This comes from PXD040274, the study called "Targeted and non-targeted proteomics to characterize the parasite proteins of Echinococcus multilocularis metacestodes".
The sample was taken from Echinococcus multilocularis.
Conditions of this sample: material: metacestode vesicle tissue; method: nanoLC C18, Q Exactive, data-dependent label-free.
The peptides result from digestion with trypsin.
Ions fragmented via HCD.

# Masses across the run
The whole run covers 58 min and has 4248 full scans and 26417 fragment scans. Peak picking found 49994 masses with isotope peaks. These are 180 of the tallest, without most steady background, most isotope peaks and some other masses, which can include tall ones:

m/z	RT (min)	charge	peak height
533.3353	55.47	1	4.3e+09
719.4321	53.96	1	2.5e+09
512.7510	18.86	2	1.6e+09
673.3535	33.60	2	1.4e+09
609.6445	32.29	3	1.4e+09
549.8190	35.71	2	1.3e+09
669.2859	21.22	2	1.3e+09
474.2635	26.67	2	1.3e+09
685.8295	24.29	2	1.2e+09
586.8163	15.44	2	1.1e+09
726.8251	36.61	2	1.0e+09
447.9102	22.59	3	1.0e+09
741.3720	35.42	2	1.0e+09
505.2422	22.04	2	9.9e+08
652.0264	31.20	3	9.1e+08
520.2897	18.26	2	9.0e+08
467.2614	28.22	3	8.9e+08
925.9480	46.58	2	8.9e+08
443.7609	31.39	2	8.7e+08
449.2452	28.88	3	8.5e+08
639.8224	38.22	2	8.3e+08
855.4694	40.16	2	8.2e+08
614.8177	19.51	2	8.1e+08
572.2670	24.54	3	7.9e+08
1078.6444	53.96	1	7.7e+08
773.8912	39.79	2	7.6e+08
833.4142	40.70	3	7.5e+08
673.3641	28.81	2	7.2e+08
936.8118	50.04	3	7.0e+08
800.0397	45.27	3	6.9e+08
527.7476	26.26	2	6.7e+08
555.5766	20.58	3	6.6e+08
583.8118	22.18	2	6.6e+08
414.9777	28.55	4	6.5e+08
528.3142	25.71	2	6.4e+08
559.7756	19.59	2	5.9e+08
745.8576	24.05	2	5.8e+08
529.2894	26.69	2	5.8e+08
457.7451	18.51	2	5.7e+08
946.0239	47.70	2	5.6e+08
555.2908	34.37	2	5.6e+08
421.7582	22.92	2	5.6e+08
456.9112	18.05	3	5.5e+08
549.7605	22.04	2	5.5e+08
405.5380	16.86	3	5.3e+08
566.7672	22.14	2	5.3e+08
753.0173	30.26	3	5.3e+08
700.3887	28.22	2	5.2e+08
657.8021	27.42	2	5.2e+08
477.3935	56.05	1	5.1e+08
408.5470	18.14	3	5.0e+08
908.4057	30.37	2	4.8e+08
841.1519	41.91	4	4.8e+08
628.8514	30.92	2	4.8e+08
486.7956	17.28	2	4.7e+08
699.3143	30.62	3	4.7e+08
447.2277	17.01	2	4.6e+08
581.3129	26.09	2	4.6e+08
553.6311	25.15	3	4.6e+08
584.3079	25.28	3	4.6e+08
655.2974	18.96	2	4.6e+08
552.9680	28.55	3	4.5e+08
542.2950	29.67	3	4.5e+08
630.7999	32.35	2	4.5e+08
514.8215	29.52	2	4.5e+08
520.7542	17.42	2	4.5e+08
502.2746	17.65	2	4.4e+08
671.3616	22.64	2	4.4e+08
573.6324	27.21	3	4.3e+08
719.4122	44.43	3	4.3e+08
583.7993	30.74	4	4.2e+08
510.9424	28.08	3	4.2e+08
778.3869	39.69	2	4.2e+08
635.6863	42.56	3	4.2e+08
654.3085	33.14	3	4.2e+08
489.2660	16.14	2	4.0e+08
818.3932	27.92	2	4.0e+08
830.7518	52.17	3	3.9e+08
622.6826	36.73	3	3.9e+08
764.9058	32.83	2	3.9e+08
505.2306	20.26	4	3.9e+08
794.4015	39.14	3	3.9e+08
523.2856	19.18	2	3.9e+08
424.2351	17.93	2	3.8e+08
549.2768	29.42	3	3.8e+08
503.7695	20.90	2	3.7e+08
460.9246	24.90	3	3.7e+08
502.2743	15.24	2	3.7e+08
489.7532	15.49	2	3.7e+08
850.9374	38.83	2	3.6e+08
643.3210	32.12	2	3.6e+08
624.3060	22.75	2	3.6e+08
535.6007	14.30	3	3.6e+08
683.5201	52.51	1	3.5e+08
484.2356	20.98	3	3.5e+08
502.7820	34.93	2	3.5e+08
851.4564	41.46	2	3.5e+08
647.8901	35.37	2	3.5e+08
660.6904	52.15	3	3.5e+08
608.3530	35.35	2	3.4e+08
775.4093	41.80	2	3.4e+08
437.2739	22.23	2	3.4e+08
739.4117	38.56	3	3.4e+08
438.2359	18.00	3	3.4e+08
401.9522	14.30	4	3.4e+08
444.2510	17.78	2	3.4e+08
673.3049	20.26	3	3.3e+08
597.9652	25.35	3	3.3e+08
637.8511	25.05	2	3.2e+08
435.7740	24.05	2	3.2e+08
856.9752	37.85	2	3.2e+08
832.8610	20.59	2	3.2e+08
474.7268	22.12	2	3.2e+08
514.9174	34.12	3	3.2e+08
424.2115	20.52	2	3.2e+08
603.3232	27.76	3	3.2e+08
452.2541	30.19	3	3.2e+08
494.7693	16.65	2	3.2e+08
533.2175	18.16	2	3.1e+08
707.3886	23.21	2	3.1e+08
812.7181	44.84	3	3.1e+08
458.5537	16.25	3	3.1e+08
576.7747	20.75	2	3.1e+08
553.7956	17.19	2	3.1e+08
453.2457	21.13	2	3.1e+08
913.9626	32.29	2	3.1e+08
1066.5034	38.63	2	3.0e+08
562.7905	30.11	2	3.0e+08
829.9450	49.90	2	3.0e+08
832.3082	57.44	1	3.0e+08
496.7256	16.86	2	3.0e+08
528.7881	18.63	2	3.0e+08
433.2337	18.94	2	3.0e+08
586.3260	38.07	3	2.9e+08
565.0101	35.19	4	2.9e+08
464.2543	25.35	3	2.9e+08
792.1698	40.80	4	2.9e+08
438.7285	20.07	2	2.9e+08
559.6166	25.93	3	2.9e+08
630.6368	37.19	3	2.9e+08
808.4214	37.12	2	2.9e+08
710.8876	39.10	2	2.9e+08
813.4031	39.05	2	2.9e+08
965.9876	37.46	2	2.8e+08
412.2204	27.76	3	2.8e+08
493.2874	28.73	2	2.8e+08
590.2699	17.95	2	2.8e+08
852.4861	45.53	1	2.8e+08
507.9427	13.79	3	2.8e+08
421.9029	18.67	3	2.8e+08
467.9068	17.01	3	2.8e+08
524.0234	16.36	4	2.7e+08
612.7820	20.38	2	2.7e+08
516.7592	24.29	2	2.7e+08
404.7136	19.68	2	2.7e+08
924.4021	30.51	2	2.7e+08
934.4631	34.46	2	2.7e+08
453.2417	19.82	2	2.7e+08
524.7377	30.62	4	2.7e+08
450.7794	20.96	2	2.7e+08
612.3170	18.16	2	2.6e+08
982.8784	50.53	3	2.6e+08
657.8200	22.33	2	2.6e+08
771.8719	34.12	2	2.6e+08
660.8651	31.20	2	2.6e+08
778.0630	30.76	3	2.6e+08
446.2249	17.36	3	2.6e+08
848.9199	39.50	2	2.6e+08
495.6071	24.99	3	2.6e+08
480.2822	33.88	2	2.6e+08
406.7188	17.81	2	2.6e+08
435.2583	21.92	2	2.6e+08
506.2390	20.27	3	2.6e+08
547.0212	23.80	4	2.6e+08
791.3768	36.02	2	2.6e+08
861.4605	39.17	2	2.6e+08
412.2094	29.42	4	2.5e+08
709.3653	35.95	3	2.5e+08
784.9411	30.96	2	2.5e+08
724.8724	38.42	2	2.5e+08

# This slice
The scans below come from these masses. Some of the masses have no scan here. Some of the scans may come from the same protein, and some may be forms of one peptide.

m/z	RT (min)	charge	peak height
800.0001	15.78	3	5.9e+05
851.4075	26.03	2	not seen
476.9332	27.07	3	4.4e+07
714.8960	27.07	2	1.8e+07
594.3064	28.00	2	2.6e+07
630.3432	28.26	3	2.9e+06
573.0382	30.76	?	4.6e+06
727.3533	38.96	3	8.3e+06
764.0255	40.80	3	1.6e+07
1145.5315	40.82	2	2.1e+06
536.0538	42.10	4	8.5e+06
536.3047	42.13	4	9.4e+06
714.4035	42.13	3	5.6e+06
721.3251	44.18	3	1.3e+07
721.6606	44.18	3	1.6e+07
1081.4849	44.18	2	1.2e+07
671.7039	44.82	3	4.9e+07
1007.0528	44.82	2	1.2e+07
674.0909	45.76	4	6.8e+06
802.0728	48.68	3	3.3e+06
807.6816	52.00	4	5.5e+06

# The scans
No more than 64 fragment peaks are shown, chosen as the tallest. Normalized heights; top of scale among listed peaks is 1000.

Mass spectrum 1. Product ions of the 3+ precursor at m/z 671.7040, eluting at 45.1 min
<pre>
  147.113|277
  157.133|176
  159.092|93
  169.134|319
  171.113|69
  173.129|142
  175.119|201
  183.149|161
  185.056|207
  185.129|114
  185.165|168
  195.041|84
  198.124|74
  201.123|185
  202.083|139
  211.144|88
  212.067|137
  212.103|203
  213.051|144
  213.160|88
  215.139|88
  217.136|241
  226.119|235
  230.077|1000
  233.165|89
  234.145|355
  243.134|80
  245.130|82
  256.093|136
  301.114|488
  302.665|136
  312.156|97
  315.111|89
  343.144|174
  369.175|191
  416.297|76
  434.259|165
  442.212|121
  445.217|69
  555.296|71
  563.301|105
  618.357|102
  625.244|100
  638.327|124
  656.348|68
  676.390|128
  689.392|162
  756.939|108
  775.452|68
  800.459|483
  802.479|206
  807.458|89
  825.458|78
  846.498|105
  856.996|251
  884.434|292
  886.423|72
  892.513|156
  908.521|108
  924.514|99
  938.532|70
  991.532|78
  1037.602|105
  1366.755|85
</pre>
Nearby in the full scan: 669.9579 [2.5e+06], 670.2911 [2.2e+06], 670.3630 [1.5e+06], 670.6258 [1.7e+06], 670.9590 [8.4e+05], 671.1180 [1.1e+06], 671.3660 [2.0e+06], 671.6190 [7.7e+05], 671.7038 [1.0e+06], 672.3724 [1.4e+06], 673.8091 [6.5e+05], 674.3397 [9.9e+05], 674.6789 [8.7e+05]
Annotated peaks: {"147.113": "y1 +K", "234.145": "y2 +S", "434.259": "y4 +SI", "563.301": "y5 +E", "676.390": "y6 +L", "775.452": "y7 +V", "846.498": "y8 +A", "756.939": "y14^2", "800.459": "y15^2 +S", "856.996": "y16^2 +L", "892.513": "y17^2 +A", "230.077": "b2 +DN", "301.114": "b3 +A", "212.067": "b2-H2O", "213.051": "b2-NH3", "202.083": "a2", "445.217": "int SNSR"}
Proposed sequence: DNALSNSRPIVAVLESISK
Assignment confidence: almost certain
Runners-up: none

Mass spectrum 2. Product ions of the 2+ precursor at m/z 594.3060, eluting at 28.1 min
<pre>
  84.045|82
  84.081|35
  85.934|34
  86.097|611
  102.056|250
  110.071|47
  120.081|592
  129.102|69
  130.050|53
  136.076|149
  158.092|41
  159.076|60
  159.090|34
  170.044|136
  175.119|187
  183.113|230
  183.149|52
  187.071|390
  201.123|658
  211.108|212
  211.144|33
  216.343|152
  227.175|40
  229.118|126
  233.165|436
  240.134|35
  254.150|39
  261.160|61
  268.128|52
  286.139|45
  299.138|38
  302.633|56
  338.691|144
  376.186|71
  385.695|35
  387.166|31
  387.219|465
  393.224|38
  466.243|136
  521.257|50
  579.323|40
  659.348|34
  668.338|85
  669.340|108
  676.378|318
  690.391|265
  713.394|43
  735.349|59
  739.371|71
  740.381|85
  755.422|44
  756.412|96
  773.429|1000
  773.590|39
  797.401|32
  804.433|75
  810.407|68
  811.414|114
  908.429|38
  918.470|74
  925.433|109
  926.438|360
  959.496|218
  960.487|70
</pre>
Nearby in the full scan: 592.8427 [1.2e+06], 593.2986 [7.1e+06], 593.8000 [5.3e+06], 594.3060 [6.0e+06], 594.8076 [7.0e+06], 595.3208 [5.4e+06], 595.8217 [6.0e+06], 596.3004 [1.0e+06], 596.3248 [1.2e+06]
Annotated peaks: {"175.119": "y1 +R", "466.243": "y4 +SGF", "579.323": "y5 +I", "676.378": "y6 +P", "338.691": "y6^2", "773.429": "y7 +P", "387.219": "y7^2", "959.496": "y9 +GE", "229.118": "b2 +EV", "286.139": "b3 +G", "158.092": "y1-NH3", "659.348": "y6-NH3", "755.422": "y7-H2O", "756.412": "y7-NH3", "211.108": "b2-H2O", "268.128": "b3-H2O", "102.056": "a1", "201.123": "a2", "159.076": "int GE-CO", "183.149": "int PI-CO", "187.071": "int GE", "211.144": "int PI", "84.045": "immonium E-H2O", "86.097": "immonium L/I", "120.081": "immonium F"}
Proposed sequence: EVGEPPISGFR
Assignment confidence: almost certain
Runners-up: none

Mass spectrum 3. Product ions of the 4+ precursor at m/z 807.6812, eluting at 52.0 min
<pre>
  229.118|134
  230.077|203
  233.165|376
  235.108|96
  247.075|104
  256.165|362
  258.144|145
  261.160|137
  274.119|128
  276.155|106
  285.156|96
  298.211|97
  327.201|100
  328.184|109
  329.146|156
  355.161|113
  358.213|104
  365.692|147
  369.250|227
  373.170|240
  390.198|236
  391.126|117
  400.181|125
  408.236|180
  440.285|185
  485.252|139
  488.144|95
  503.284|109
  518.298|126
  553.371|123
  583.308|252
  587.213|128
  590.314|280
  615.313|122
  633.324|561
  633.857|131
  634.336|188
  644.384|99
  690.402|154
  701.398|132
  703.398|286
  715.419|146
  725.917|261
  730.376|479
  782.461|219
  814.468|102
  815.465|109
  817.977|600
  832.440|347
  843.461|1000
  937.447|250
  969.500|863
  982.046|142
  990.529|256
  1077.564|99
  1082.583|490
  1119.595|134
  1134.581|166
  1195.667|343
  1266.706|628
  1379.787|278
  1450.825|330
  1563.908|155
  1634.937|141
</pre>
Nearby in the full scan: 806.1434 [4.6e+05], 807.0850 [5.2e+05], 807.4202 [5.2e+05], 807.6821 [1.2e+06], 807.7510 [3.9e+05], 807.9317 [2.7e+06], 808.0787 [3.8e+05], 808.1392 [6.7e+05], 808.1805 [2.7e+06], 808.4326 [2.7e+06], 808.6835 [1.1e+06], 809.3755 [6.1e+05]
Annotated peaks: {"276.155": "y2 +EK", "390.198": "y3 +N", "503.284": "y4 +L", "590.314": "y5 +S", "703.398": "y6 +L", "832.440": "y7 +E", "969.500": "y8 +H", "485.252": "y8^2", "1082.583": "y9 +L", "1195.667": "y10 +L", "1266.706": "y11 +A", "633.857": "y11^2", "1379.787": "y12 +I", "690.402": "y12^2", "1450.825": "y13 +A", "725.917": "y13^2", "1563.908": "y14 +L", "782.461": "y14^2", "1634.937": "y15 +A", "817.977": "y15^2", "982.046": "y18^2 +DNV", "1119.595": "y21^2 +SGM", "261.160": "b2 +FL", "518.298": "b4 +KE", "633.324": "b5 +D", "730.376": "b6 +P", "365.692": "b6^2", "843.461": "b7 +L", "990.529": "b8 +F", "1077.564": "b9 +S", "1134.581": "b10 +G", "258.144": "y2-H2O", "373.170": "y3-NH3", "615.313": "b5-H2O", "233.165": "a2", "815.465": "a7", "230.077": "int DN", "235.108": "int FS", "247.075": "int MD", "256.165": "int ALA", "285.156": "int NVA", "298.211": "int LAI", "329.146": "int DNV", "358.213": "int PLF", "369.250": "int ALAI", "391.126": "int SGMD", "400.181": "int DNVA"}
Proposed sequence: FLKEDPLFSGMDNVALAIALLHELSLNEK
Assignment confidence: almost certain
Runners-up: none

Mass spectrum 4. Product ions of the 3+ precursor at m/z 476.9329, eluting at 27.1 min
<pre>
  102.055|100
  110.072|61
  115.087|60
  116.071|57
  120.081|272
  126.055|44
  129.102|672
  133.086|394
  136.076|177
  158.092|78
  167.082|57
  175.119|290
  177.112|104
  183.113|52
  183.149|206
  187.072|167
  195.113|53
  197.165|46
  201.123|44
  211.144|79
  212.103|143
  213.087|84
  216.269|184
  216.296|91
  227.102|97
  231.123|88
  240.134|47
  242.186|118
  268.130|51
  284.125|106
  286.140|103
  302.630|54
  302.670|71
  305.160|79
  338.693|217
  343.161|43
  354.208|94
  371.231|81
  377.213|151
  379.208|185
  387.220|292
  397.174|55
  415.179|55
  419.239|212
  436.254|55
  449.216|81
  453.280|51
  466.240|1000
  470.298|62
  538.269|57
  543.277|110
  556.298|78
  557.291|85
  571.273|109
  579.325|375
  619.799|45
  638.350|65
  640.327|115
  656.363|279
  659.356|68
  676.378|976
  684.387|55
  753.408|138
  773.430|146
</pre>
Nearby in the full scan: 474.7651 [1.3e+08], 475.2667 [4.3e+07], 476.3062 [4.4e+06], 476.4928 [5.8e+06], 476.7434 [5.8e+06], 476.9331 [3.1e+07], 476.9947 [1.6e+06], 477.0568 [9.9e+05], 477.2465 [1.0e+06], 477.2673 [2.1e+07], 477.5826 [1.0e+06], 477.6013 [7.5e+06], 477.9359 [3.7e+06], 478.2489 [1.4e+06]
Relative to scan 2, the neutral mass is about 241.18 Da heavier. The peaks in common include scan 2's y1, y4, y5, y6, y6^2, y7 and y7^2. Shifted by that mass: that scan's b2 to 470.298 (b4 here).
Annotated peaks: {"175.119": "y1 +R", "379.208": "y3 +GF", "466.240": "y4 +S", "579.325": "y5 +I", "676.378": "y6 +P", "338.693": "y6^2", "773.430": "y7 +P", "387.220": "y7^2", "242.186": "b2 +LK", "371.231": "b3 +E", "470.298": "b4 +V", "656.363": "b6 +GE", "753.408": "b7 +P", "377.213": "b7^2", "158.092": "y1-NH3", "305.160": "y2-NH3", "449.216": "y4-NH3", "659.356": "y6-NH3", "354.208": "b3-NH3", "177.112": "b3-H2O^2", "638.350": "b6-H2O", "183.113": "int IS-H2O", "183.149": "int PI-CO", "187.072": "int GE", "195.113": "int PP", "201.123": "int IS", "211.144": "int PI", "227.102": "int EP", "268.130": "int EVG-H2O", "284.125": "int GEP", "286.140": "int EVG", "415.179": "int EVGE", "102.055": "immonium E", "120.081": "immonium F"}
Proposed sequence: LKEVGEPPISGFR
Assignment confidence: almost certain
Runners-up: none

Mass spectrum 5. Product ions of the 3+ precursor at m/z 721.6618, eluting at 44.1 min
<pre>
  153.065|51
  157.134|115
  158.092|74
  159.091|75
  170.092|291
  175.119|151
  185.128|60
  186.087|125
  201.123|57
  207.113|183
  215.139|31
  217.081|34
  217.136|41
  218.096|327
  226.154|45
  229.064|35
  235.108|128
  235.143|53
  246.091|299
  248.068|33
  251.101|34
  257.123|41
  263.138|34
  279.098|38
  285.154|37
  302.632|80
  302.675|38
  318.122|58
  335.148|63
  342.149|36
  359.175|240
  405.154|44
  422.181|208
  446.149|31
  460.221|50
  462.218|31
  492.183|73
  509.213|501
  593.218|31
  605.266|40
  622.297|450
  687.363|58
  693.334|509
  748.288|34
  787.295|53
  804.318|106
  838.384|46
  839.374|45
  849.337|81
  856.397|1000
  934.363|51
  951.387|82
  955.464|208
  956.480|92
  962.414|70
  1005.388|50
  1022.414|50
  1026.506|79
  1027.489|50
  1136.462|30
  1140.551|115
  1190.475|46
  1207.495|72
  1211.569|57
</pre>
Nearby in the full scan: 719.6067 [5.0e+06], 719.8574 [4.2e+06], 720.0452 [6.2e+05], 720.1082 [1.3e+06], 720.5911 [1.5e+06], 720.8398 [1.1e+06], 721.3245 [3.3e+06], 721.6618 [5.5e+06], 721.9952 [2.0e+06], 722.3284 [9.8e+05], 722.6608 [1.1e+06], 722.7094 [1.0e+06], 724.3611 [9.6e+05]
Annotated peaks: {"175.119": "y1 +R", "335.148": "y2 +C(cam)", "422.181": "y3 +S", "509.213": "y4 +S", "622.297": "y5 +L", "693.334": "y6 +A", "856.397": "y7 +Y", "955.464": "y8 +V", "1026.506": "y9 +A", "1140.551": "y10 +N", "1211.569": "y11 +A", "246.091": "b2 +NM", "359.175": "b3 +L", "460.221": "b4 +T", "804.318": "b7 +DDN", "951.387": "b8 +F", "1022.414": "b9 +A", "1136.462": "b10 +N", "1207.495": "b11 +A", "158.092": "y1-NH3", "318.122": "y2-NH3", "405.154": "y3-NH3", "492.183": "y4-NH3", "605.266": "y5-NH3", "838.384": "y7-H2O", "839.374": "y7-NH3", "229.064": "b2-NH3", "342.149": "b3-NH3", "787.295": "b7-NH3", "934.363": "b8-NH3", "1005.388": "b9-NH3", "1190.475": "b11-NH3", "218.096": "a2", "157.134": "int AL-CO", "185.128": "int AL", "186.087": "int AN", "201.123": "int LS", "207.113": "int YA-CO", "215.139": "int LT", "217.081": "int TD", "235.108": "int YA", "235.143": "int VY-CO", "248.068": "int SC(cam)", "257.123": "int ANA", "263.138": "int VY", "285.154": "int NAV", "446.149": "int TDDN"}
Proposed sequence: NMLTDDNFANAVYALSSC(cam)R via the M+1 peak
Assignment confidence: almost certain
Runners-up: none

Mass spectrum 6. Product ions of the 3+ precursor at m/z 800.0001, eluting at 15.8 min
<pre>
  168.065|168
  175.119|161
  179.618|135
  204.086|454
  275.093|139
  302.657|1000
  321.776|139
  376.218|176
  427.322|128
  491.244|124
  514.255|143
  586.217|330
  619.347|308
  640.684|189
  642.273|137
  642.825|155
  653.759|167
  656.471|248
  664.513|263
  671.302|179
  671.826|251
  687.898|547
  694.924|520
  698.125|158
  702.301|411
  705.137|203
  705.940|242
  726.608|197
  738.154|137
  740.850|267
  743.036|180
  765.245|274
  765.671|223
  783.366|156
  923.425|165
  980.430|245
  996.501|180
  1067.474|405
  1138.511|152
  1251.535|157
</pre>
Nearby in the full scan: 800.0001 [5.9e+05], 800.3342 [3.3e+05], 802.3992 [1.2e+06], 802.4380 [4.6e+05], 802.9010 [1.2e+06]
Annotated peaks: {"376.218": "y4", "619.347": "y7 +GSV", "923.425": "y10 +GSC(cam)", "1067.474": "y12 +SG", "1138.511": "y13 +A", "586.217": "b11-H2O^2"}
Proposed sequence: NSMHEETESGSAASGGSC(cam)GSVGTAK
Assignment confidence: highly likely
Runners-up: none

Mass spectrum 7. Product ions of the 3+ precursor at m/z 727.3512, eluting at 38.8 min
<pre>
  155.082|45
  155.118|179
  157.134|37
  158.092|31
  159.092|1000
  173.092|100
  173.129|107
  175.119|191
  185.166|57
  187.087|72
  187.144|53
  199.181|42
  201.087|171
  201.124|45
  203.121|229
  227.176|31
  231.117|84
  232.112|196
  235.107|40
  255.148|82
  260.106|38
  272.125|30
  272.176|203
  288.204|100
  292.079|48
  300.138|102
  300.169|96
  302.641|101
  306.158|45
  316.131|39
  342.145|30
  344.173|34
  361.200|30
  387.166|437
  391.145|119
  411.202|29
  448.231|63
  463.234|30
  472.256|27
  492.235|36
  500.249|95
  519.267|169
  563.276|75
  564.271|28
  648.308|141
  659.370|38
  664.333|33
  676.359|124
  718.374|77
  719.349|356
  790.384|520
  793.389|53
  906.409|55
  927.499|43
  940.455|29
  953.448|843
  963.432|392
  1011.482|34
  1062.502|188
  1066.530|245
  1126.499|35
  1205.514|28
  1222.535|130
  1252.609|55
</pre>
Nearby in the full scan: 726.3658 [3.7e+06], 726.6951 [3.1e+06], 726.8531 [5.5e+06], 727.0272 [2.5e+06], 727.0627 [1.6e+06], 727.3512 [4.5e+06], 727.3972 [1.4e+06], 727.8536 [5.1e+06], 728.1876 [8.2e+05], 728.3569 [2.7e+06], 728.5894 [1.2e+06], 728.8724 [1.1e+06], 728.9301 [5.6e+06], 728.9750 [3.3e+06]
Annotated peaks: -
Proposed sequence: no confident match
Several fragments fit a peptide of similar m/z: AEWLYAAEASWR (2+, m/z 726.85): y1 175.119, b2 201.087, y2 361.200, b3 387.166, y3 448.231, b4 500.249, y4 519.267, y5 648.308, y6 719.349, y7 790.384, y8 953.448, y9 1066.530, y10 1252.609

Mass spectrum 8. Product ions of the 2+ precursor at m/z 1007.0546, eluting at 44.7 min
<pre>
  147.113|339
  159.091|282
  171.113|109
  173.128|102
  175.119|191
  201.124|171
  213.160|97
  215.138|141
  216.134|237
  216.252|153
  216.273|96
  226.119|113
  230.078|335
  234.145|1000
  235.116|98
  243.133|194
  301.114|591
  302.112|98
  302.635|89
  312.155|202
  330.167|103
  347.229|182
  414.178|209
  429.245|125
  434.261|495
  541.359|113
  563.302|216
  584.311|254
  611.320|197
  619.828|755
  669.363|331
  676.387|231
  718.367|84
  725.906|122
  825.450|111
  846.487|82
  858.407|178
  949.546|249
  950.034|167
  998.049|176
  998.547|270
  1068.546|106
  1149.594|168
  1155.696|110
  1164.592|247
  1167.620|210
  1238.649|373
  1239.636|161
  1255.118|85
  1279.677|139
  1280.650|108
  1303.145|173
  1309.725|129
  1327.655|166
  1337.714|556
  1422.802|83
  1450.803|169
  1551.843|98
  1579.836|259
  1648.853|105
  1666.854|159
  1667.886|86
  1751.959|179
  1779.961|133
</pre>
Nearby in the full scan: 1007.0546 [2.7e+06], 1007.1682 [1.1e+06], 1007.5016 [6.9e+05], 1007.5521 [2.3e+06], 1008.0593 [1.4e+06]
Same neutral mass as scan 1, at another charge and at about the same time. Recurring here: that scan's b2, b3, y1, y2, y4, y5, y6 and y8.
Annotated peaks: {"147.113": "y1 +K", "234.145": "y2 +S", "347.229": "y3 +I", "434.261": "y4 +S", "563.302": "y5 +E", "676.387": "y6 +L", "846.487": "y8 +AV", "1155.696": "y11 +PIV", "949.546": "y18^2", "230.078": "b2 +DN", "301.114": "b3 +A", "858.407": "b8", "1068.546": "b10 +PI", "1167.620": "b11 +V", "584.311": "b11^2", "1238.649": "b12 +A", "619.828": "b12^2", "1337.714": "b13 +V", "669.363": "b13^2", "1450.803": "b14 +L", "725.906": "b14^2", "1579.836": "b15 +E", "1779.961": "b17 +SI", "216.134": "y2-H2O", "1149.594": "b11-H2O", "611.320": "b12-NH3^2", "1648.853": "b16-H2O", "1309.725": "a13", "1422.802": "a14", "1551.843": "a15", "1751.959": "a17", "998.049": "precursor-H2O^2", "998.547": "precursor-NH3^2", "171.113": "int VA", "173.128": "int LS-CO", "201.124": "int LS", "213.160": "int IV", "215.138": "int LE-CO", "243.133": "int LE", "312.155": "int LES-H2O", "330.167": "int LES"}
Proposed sequence: DNALSNSRPIVAVLESISK
Assignment confidence: almost certain
Runners-up: none

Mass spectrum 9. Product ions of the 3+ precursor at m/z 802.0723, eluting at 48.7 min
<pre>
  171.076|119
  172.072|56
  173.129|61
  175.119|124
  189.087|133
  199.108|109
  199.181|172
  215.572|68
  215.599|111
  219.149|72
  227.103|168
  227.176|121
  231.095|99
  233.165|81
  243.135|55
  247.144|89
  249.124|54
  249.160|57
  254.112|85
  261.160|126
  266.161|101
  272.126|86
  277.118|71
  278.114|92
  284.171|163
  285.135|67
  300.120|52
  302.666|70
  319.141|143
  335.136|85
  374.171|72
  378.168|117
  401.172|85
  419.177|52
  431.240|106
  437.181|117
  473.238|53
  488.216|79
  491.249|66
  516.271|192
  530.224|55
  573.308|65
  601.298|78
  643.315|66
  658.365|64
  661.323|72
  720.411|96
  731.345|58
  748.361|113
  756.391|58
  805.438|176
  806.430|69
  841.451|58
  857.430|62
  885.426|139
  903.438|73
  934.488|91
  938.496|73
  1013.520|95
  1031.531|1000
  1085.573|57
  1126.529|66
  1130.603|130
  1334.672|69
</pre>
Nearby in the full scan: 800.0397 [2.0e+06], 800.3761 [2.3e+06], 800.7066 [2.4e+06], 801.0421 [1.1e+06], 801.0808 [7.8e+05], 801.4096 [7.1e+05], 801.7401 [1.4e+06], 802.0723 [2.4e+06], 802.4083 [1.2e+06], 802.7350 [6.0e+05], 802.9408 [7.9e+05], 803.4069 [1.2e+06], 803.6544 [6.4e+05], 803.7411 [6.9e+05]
Annotated peaks: {"284.171": "y2 +HK", "431.240": "y3 +F", "658.365": "y5 +NL", "805.438": "y6 +F", "934.488": "y7 +E", "1031.531": "y8 +P", "516.271": "y8^2", "1130.603": "y9 +V", "1334.672": "y11 +GF", "189.087": "b2 +TS", "419.177": "b4 +TE", "1126.529": "b10", "266.161": "y2-H2O", "1013.520": "y8-H2O", "171.076": "b2-H2O", "272.126": "b3-H2O", "401.172": "b4-H2O", "661.323": "b6-H2O", "172.072": "int NG", "199.108": "int PE-CO", "199.181": "int LL-CO", "219.149": "int FV-CO", "227.103": "int PE", "227.176": "int LL", "233.165": "int FL-CO", "247.144": "int FV", "249.124": "int EF-CO", "261.160": "int FL", "277.118": "int EF", "278.114": "int YN", "285.135": "int FH", "319.141": "int NGF", "335.136": "int YNG", "374.171": "int PEF", "378.168": "int TEF", "473.238": "int FVPE", "488.216": "int PEFN", "491.249": "int TEFL", "601.298": "int PEFNL"}
Proposed sequence: TSTEFLLYNGFVPEFNLFHK via the M+1 peak
Assignment confidence: highly likely
Runners-up: none

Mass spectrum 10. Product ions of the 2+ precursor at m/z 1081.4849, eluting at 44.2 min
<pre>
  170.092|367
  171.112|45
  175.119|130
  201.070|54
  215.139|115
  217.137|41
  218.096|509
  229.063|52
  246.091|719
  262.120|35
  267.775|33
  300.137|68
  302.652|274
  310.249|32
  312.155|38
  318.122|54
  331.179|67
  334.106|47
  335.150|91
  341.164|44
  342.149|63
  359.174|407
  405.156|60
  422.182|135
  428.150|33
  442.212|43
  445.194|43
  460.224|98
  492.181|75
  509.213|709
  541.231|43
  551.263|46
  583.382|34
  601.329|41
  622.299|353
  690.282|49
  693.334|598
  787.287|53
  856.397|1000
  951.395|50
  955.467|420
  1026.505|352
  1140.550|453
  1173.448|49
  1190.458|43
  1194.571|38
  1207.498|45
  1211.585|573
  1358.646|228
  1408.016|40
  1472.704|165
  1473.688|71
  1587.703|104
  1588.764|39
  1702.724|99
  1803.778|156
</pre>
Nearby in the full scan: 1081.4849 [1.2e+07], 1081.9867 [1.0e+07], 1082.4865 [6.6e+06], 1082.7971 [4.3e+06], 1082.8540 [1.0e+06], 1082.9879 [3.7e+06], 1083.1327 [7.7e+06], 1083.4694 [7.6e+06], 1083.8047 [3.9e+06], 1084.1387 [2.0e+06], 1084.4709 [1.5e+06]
Annotated peaks: {"175.119": "y1 +R", "335.150": "y2 +C(cam)", "422.182": "y3 +S", "509.213": "y4 +S", "622.299": "y5 +L", "693.334": "y6 +A", "856.397": "y7 +Y", "955.467": "y8 +V", "1026.505": "y9 +A", "1140.550": "y10 +N", "1211.585": "y11 +A", "1358.646": "y12 +F", "1472.704": "y13 +N", "1587.703": "y14 +D", "1803.778": "y16 +TD", "246.091": "b2 +NM", "359.174": "b3 +L", "460.224": "b4 +T", "690.282": "b6 +DD", "951.395": "b8 +NF", "1207.498": "b11 +ANA", "318.122": "y2-NH3", "405.156": "y3-NH3", "492.181": "y4-NH3", "1194.571": "y11-NH3", "229.063": "b2-NH3", "341.164": "b3-H2O", "342.149": "b3-NH3", "442.212": "b4-H2O", "787.287": "b7-NH3", "218.096": "a2", "331.179": "a3", "171.112": "int AV", "215.139": "int LT", "262.120": "int NF", "445.194": "int LTDD"}
Proposed sequence: NMLTDDNFANAVYALSSC(cam)R
Assignment confidence: almost certain
Runners-up: none

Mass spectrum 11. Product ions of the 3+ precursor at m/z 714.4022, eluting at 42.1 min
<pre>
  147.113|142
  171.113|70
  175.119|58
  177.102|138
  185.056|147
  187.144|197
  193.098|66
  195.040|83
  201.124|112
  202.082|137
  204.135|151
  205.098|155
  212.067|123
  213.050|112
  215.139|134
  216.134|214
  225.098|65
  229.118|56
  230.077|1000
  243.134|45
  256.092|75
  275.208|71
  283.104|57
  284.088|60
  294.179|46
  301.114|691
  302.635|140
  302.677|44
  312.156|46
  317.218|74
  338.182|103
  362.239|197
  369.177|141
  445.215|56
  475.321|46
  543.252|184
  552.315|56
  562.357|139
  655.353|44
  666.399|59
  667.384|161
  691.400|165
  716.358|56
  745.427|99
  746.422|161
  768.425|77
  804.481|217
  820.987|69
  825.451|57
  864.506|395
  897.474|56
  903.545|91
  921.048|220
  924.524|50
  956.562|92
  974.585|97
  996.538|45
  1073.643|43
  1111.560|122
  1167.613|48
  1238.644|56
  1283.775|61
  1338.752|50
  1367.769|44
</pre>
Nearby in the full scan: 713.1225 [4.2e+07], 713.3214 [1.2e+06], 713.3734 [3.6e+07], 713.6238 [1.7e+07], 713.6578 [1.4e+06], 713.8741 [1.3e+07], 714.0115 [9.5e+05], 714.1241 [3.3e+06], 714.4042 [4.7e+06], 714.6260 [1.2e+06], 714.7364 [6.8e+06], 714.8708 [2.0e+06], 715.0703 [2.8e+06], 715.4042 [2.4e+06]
Against scan 8, the neutral mass is about 128.09 Da heavier. Shared peaks include scan 8's b2, b3, b11, b12 and y1. Moved by the same mass: that scan's y2 to 362.239 (y3 here), y3 to 475.321 (y4 here), y4 to 562.357 (y5 here), y5 to 691.400 (y6 here), y6 to 804.481 (y7 here).
Annotated peaks: {"147.113": "y1 +K", "275.208": "y2 +K", "362.239": "y3 +S", "475.321": "y4 +I", "562.357": "y5 +S", "691.400": "y6 +E", "804.481": "y7 +L", "903.545": "y8 +V", "974.585": "y9 +A", "1073.643": "y10 +V", "1283.775": "y12 +PI", "820.987": "y15^2 +NSR", "864.506": "y16^2 +S", "921.048": "y17^2 +L", "956.562": "y18^2 +A", "230.077": "b2 +DN", "301.114": "b3 +A", "1167.613": "b11", "1238.644": "b12 +A", "212.067": "b2-H2O", "213.050": "b2-NH3", "283.104": "b3-H2O", "284.088": "b3-NH3", "202.082": "a2", "171.113": "int VA", "201.124": "int LS", "215.139": "int LE-CO", "216.134": "int SK", "243.134": "int LE", "445.215": "int SNSR"}
Proposed sequence: DNALSNSRPIVAVLESISKK
Assignment confidence: almost certain
Runners-up: none

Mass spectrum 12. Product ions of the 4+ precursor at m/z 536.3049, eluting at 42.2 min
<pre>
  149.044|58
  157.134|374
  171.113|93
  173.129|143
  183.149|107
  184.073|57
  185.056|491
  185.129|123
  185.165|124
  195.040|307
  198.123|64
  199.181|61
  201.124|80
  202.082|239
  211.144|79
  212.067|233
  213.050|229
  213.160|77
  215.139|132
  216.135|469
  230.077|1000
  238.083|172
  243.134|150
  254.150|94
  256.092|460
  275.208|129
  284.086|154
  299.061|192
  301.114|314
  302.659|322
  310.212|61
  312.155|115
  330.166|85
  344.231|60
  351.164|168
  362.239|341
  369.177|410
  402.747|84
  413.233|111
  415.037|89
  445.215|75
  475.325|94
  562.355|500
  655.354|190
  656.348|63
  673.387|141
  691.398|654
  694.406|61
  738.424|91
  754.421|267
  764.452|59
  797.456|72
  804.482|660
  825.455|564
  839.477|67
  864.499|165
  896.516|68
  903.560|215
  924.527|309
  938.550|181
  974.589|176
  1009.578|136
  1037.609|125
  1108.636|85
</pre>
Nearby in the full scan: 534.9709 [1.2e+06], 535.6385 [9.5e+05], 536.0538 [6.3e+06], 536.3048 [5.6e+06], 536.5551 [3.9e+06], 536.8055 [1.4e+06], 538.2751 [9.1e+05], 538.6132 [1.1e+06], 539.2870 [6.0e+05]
Annotated peaks: {"275.208": "y2 +KK", "362.239": "y3 +S", "475.325": "y4 +I", "562.355": "y5 +S", "691.398": "y6 +E", "804.482": "y7 +L", "402.747": "y7^2", "974.589": "y9 +AV", "864.499": "y16^2", "230.077": "b2 +DN", "301.114": "b3 +A", "344.231": "y3-H2O", "673.387": "y6-H2O", "212.067": "b2-H2O", "213.050": "b2-NH3", "284.086": "b3-NH3", "202.082": "a2", "157.134": "int AL-CO", "171.113": "int VA", "173.129": "int LS-CO", "183.149": "int PI-CO", "185.129": "int AL", "185.165": "int IV-CO", "198.123": "int SK-H2O", "201.124": "int LS", "211.144": "int PI", "213.160": "int IV", "215.139": "int LE-CO", "216.135": "int SK", "243.134": "int LE", "310.212": "int PIV", "312.155": "int LES-H2O", "330.166": "int LES", "445.215": "int SNSR"}
Proposed sequence: DNALSNSRPIVAVLESISKK via the M+1 peak
Assignment confidence: almost certain
Runners-up: none

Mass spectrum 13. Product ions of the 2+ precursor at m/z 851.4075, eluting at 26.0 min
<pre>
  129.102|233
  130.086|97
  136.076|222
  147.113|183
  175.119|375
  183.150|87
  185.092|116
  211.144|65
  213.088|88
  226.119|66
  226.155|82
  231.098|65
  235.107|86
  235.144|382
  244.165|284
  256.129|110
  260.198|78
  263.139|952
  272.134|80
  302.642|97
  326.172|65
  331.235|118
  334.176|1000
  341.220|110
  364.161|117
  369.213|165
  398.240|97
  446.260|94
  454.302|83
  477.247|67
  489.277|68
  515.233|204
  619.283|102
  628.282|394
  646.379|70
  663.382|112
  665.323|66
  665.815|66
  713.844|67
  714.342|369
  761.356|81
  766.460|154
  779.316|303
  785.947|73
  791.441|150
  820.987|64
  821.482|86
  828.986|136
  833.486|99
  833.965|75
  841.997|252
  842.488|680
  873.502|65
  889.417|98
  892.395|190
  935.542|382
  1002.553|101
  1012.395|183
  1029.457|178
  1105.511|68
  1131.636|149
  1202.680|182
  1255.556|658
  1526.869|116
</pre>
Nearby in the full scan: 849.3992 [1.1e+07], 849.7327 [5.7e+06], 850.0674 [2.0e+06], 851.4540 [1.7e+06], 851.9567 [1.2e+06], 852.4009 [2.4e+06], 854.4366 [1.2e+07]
Annotated peaks: {"147.113": "y1 +K", "244.165": "y2 +P", "619.283": "y5 +TC(cam)N", "779.316": "y6 +C(cam)", "892.395": "y7 +I", "1029.457": "y8 +H", "515.233": "y8^2", "1255.556": "y10 +PE", "628.282": "y10^2", "263.139": "b2 +VY", "334.176": "b3 +A", "129.102": "y1-H2O", "130.086": "y1-NH3", "226.155": "y2-H2O", "235.144": "a2", "183.150": "int LP-CO", "211.144": "int LP", "235.107": "int YA", "364.161": "int PEH", "477.247": "int LPEH", "136.076": "immonium Y"}
Proposed sequence: VYALPEHIC(cam)TC(cam)NPK
Assignment confidence: almost certain
Runners-up: none

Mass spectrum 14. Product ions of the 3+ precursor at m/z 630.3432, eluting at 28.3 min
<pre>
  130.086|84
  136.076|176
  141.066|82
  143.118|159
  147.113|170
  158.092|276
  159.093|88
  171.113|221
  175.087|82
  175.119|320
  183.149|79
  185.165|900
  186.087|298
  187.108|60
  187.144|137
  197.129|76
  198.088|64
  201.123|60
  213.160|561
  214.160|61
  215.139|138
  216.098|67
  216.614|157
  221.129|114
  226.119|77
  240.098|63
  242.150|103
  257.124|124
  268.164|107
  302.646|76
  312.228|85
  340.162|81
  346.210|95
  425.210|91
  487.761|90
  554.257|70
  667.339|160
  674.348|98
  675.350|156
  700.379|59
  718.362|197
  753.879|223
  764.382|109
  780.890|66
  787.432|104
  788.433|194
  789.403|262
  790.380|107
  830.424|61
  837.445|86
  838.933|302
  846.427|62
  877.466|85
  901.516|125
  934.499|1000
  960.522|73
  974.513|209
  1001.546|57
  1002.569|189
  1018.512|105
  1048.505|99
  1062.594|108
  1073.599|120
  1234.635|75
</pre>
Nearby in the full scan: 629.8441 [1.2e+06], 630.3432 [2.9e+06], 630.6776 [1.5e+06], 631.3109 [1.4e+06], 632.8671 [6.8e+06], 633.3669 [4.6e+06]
Annotated peaks: {"175.119": "y1 +R", "425.210": "y3 +YS", "554.257": "y4 +E", "667.339": "y5 +L", "837.445": "y7 +GI", "934.499": "y8 +P", "1062.594": "y9 +K", "1234.635": "y11 +GD", "718.362": "y13^2 +SN", "753.879": "y14^2 +A", "789.403": "y15^2 +A", "838.933": "y16^2 +V", "213.160": "b2 +VI", "312.228": "b3 +V", "158.092": "y1-NH3", "780.890": "y15-NH3^2", "830.424": "y16-NH3^2", "185.165": "a2", "143.118": "int VA-CO", "171.113": "int VA", "242.150": "int VAA", "268.164": "int PGI", "136.076": "immonium Y"}
Proposed sequence: VIVAASNGDKPGILEYSR
Assignment confidence: almost certain
Runners-up: none

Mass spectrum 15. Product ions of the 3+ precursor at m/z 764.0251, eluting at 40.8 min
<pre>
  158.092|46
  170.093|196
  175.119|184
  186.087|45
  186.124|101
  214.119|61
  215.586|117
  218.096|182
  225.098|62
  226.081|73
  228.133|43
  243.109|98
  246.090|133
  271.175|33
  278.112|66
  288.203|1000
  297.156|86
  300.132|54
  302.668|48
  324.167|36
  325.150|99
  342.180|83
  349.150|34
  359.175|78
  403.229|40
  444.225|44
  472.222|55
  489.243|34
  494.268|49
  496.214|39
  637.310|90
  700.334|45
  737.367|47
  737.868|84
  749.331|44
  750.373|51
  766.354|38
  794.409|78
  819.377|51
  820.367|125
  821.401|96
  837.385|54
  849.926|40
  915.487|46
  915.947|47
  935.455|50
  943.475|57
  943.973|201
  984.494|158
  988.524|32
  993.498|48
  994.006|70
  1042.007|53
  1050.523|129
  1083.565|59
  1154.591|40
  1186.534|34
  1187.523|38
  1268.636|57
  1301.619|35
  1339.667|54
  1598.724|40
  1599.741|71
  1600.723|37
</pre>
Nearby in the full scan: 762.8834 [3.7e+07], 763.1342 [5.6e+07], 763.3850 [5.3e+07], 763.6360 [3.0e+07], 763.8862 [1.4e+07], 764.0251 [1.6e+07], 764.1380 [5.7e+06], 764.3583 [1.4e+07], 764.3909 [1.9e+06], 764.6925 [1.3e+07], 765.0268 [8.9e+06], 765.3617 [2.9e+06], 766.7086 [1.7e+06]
Against scan 10, the neutral mass is about 128.10 Da heavier. Recurring here: scan 10's b2 and b3. Moved by the same mass: scan 10's y4 to 637.310 (y5 here), y7 to 984.494 (y8 here), y8 to 1083.565 (y9 here), y9 to 1154.591 (y10 here), y10 to 1268.636 (y11 here).
Annotated peaks: {"637.310": "y5", "984.494": "y8 +YAL", "1083.565": "y9 +V", "1154.591": "y10 +A", "1268.636": "y11 +N", "1339.667": "y12 +A", "246.090": "b2 +NM", "359.175": "b3 +L", "218.096": "a2"}
Proposed sequence: NMLTDDNFANAVYALSSC(cam)RK
Assignment confidence: highly likely
Runners-up: none

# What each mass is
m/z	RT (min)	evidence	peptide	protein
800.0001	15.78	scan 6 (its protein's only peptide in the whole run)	NSMHEETESGSAASGGSC(cam)GSVGTAK	PP2C domain containing protein (A0A068YDX5) (rests on one peptide)
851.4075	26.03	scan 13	VYALPEHIC(cam)TC(cam)NPK	Fimbrin (A0A068Y664)
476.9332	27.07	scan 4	LKEVGEPPISGFR	Fimbrin (A0A068Y664)
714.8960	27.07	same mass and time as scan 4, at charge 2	LKEVGEPPISGFR	Fimbrin (A0A068Y664)
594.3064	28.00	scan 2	EVGEPPISGFR	Fimbrin (A0A068Y664)
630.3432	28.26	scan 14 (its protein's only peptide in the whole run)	VIVAASNGDKPGILEYSR	ABC domain containing protein kinase (A0A068XX04) (rests on one peptide)
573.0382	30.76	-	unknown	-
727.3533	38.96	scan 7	unknown	-
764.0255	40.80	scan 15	NMLTDDNFANAVYALSSC(cam)RK	Fimbrin (A0A068Y664)
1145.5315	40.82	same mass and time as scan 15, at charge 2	NMLTDDNFANAVYALSSC(cam)RK	Fimbrin (A0A068Y664)
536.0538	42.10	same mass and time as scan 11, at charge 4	DNALSNSRPIVAVLESISKK	Fimbrin (A0A068Y664)
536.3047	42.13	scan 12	DNALSNSRPIVAVLESISKK via the M+1 peak	Fimbrin (A0A068Y664)
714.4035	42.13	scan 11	DNALSNSRPIVAVLESISKK	Fimbrin (A0A068Y664)
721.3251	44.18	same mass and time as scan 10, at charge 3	NMLTDDNFANAVYALSSC(cam)R	Fimbrin (A0A068Y664)
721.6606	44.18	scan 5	NMLTDDNFANAVYALSSC(cam)R via the M+1 peak	Fimbrin (A0A068Y664)
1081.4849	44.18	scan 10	NMLTDDNFANAVYALSSC(cam)R	Fimbrin (A0A068Y664)
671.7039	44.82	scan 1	DNALSNSRPIVAVLESISK	Fimbrin (A0A068Y664)
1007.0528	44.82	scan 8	DNALSNSRPIVAVLESISK	Fimbrin (A0A068Y664)
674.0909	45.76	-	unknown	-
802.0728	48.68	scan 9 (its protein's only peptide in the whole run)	TSTEFLLYNGFVPEFNLFHK via the M+1 peak	protein-histidine N-methyltransferase (A0A068YCA2) (rests on one peptide)
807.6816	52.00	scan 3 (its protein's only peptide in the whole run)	FLKEDPLFSGMDNVALAIALLHELSLNEK	protein-histidine N-methyltransferase (A0A068YCA2) (rests on one peptide)

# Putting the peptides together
- Scans 1, 2, 4, 5, 8, 10, 11, 12, 13 and 15: 7 peptides of Fimbrin (EmuJ_000786800, A0A068Y664). These scans cover residues 522-554, 559-578 and 583-596 of its 618 residues.
- Scans 3 and 9: 2 peptides of protein-histidine N-methyltransferase (EmuJ_000849700, A0A068YCA2). These scans cover residues 155-183 and 333-352 of its 505 residues.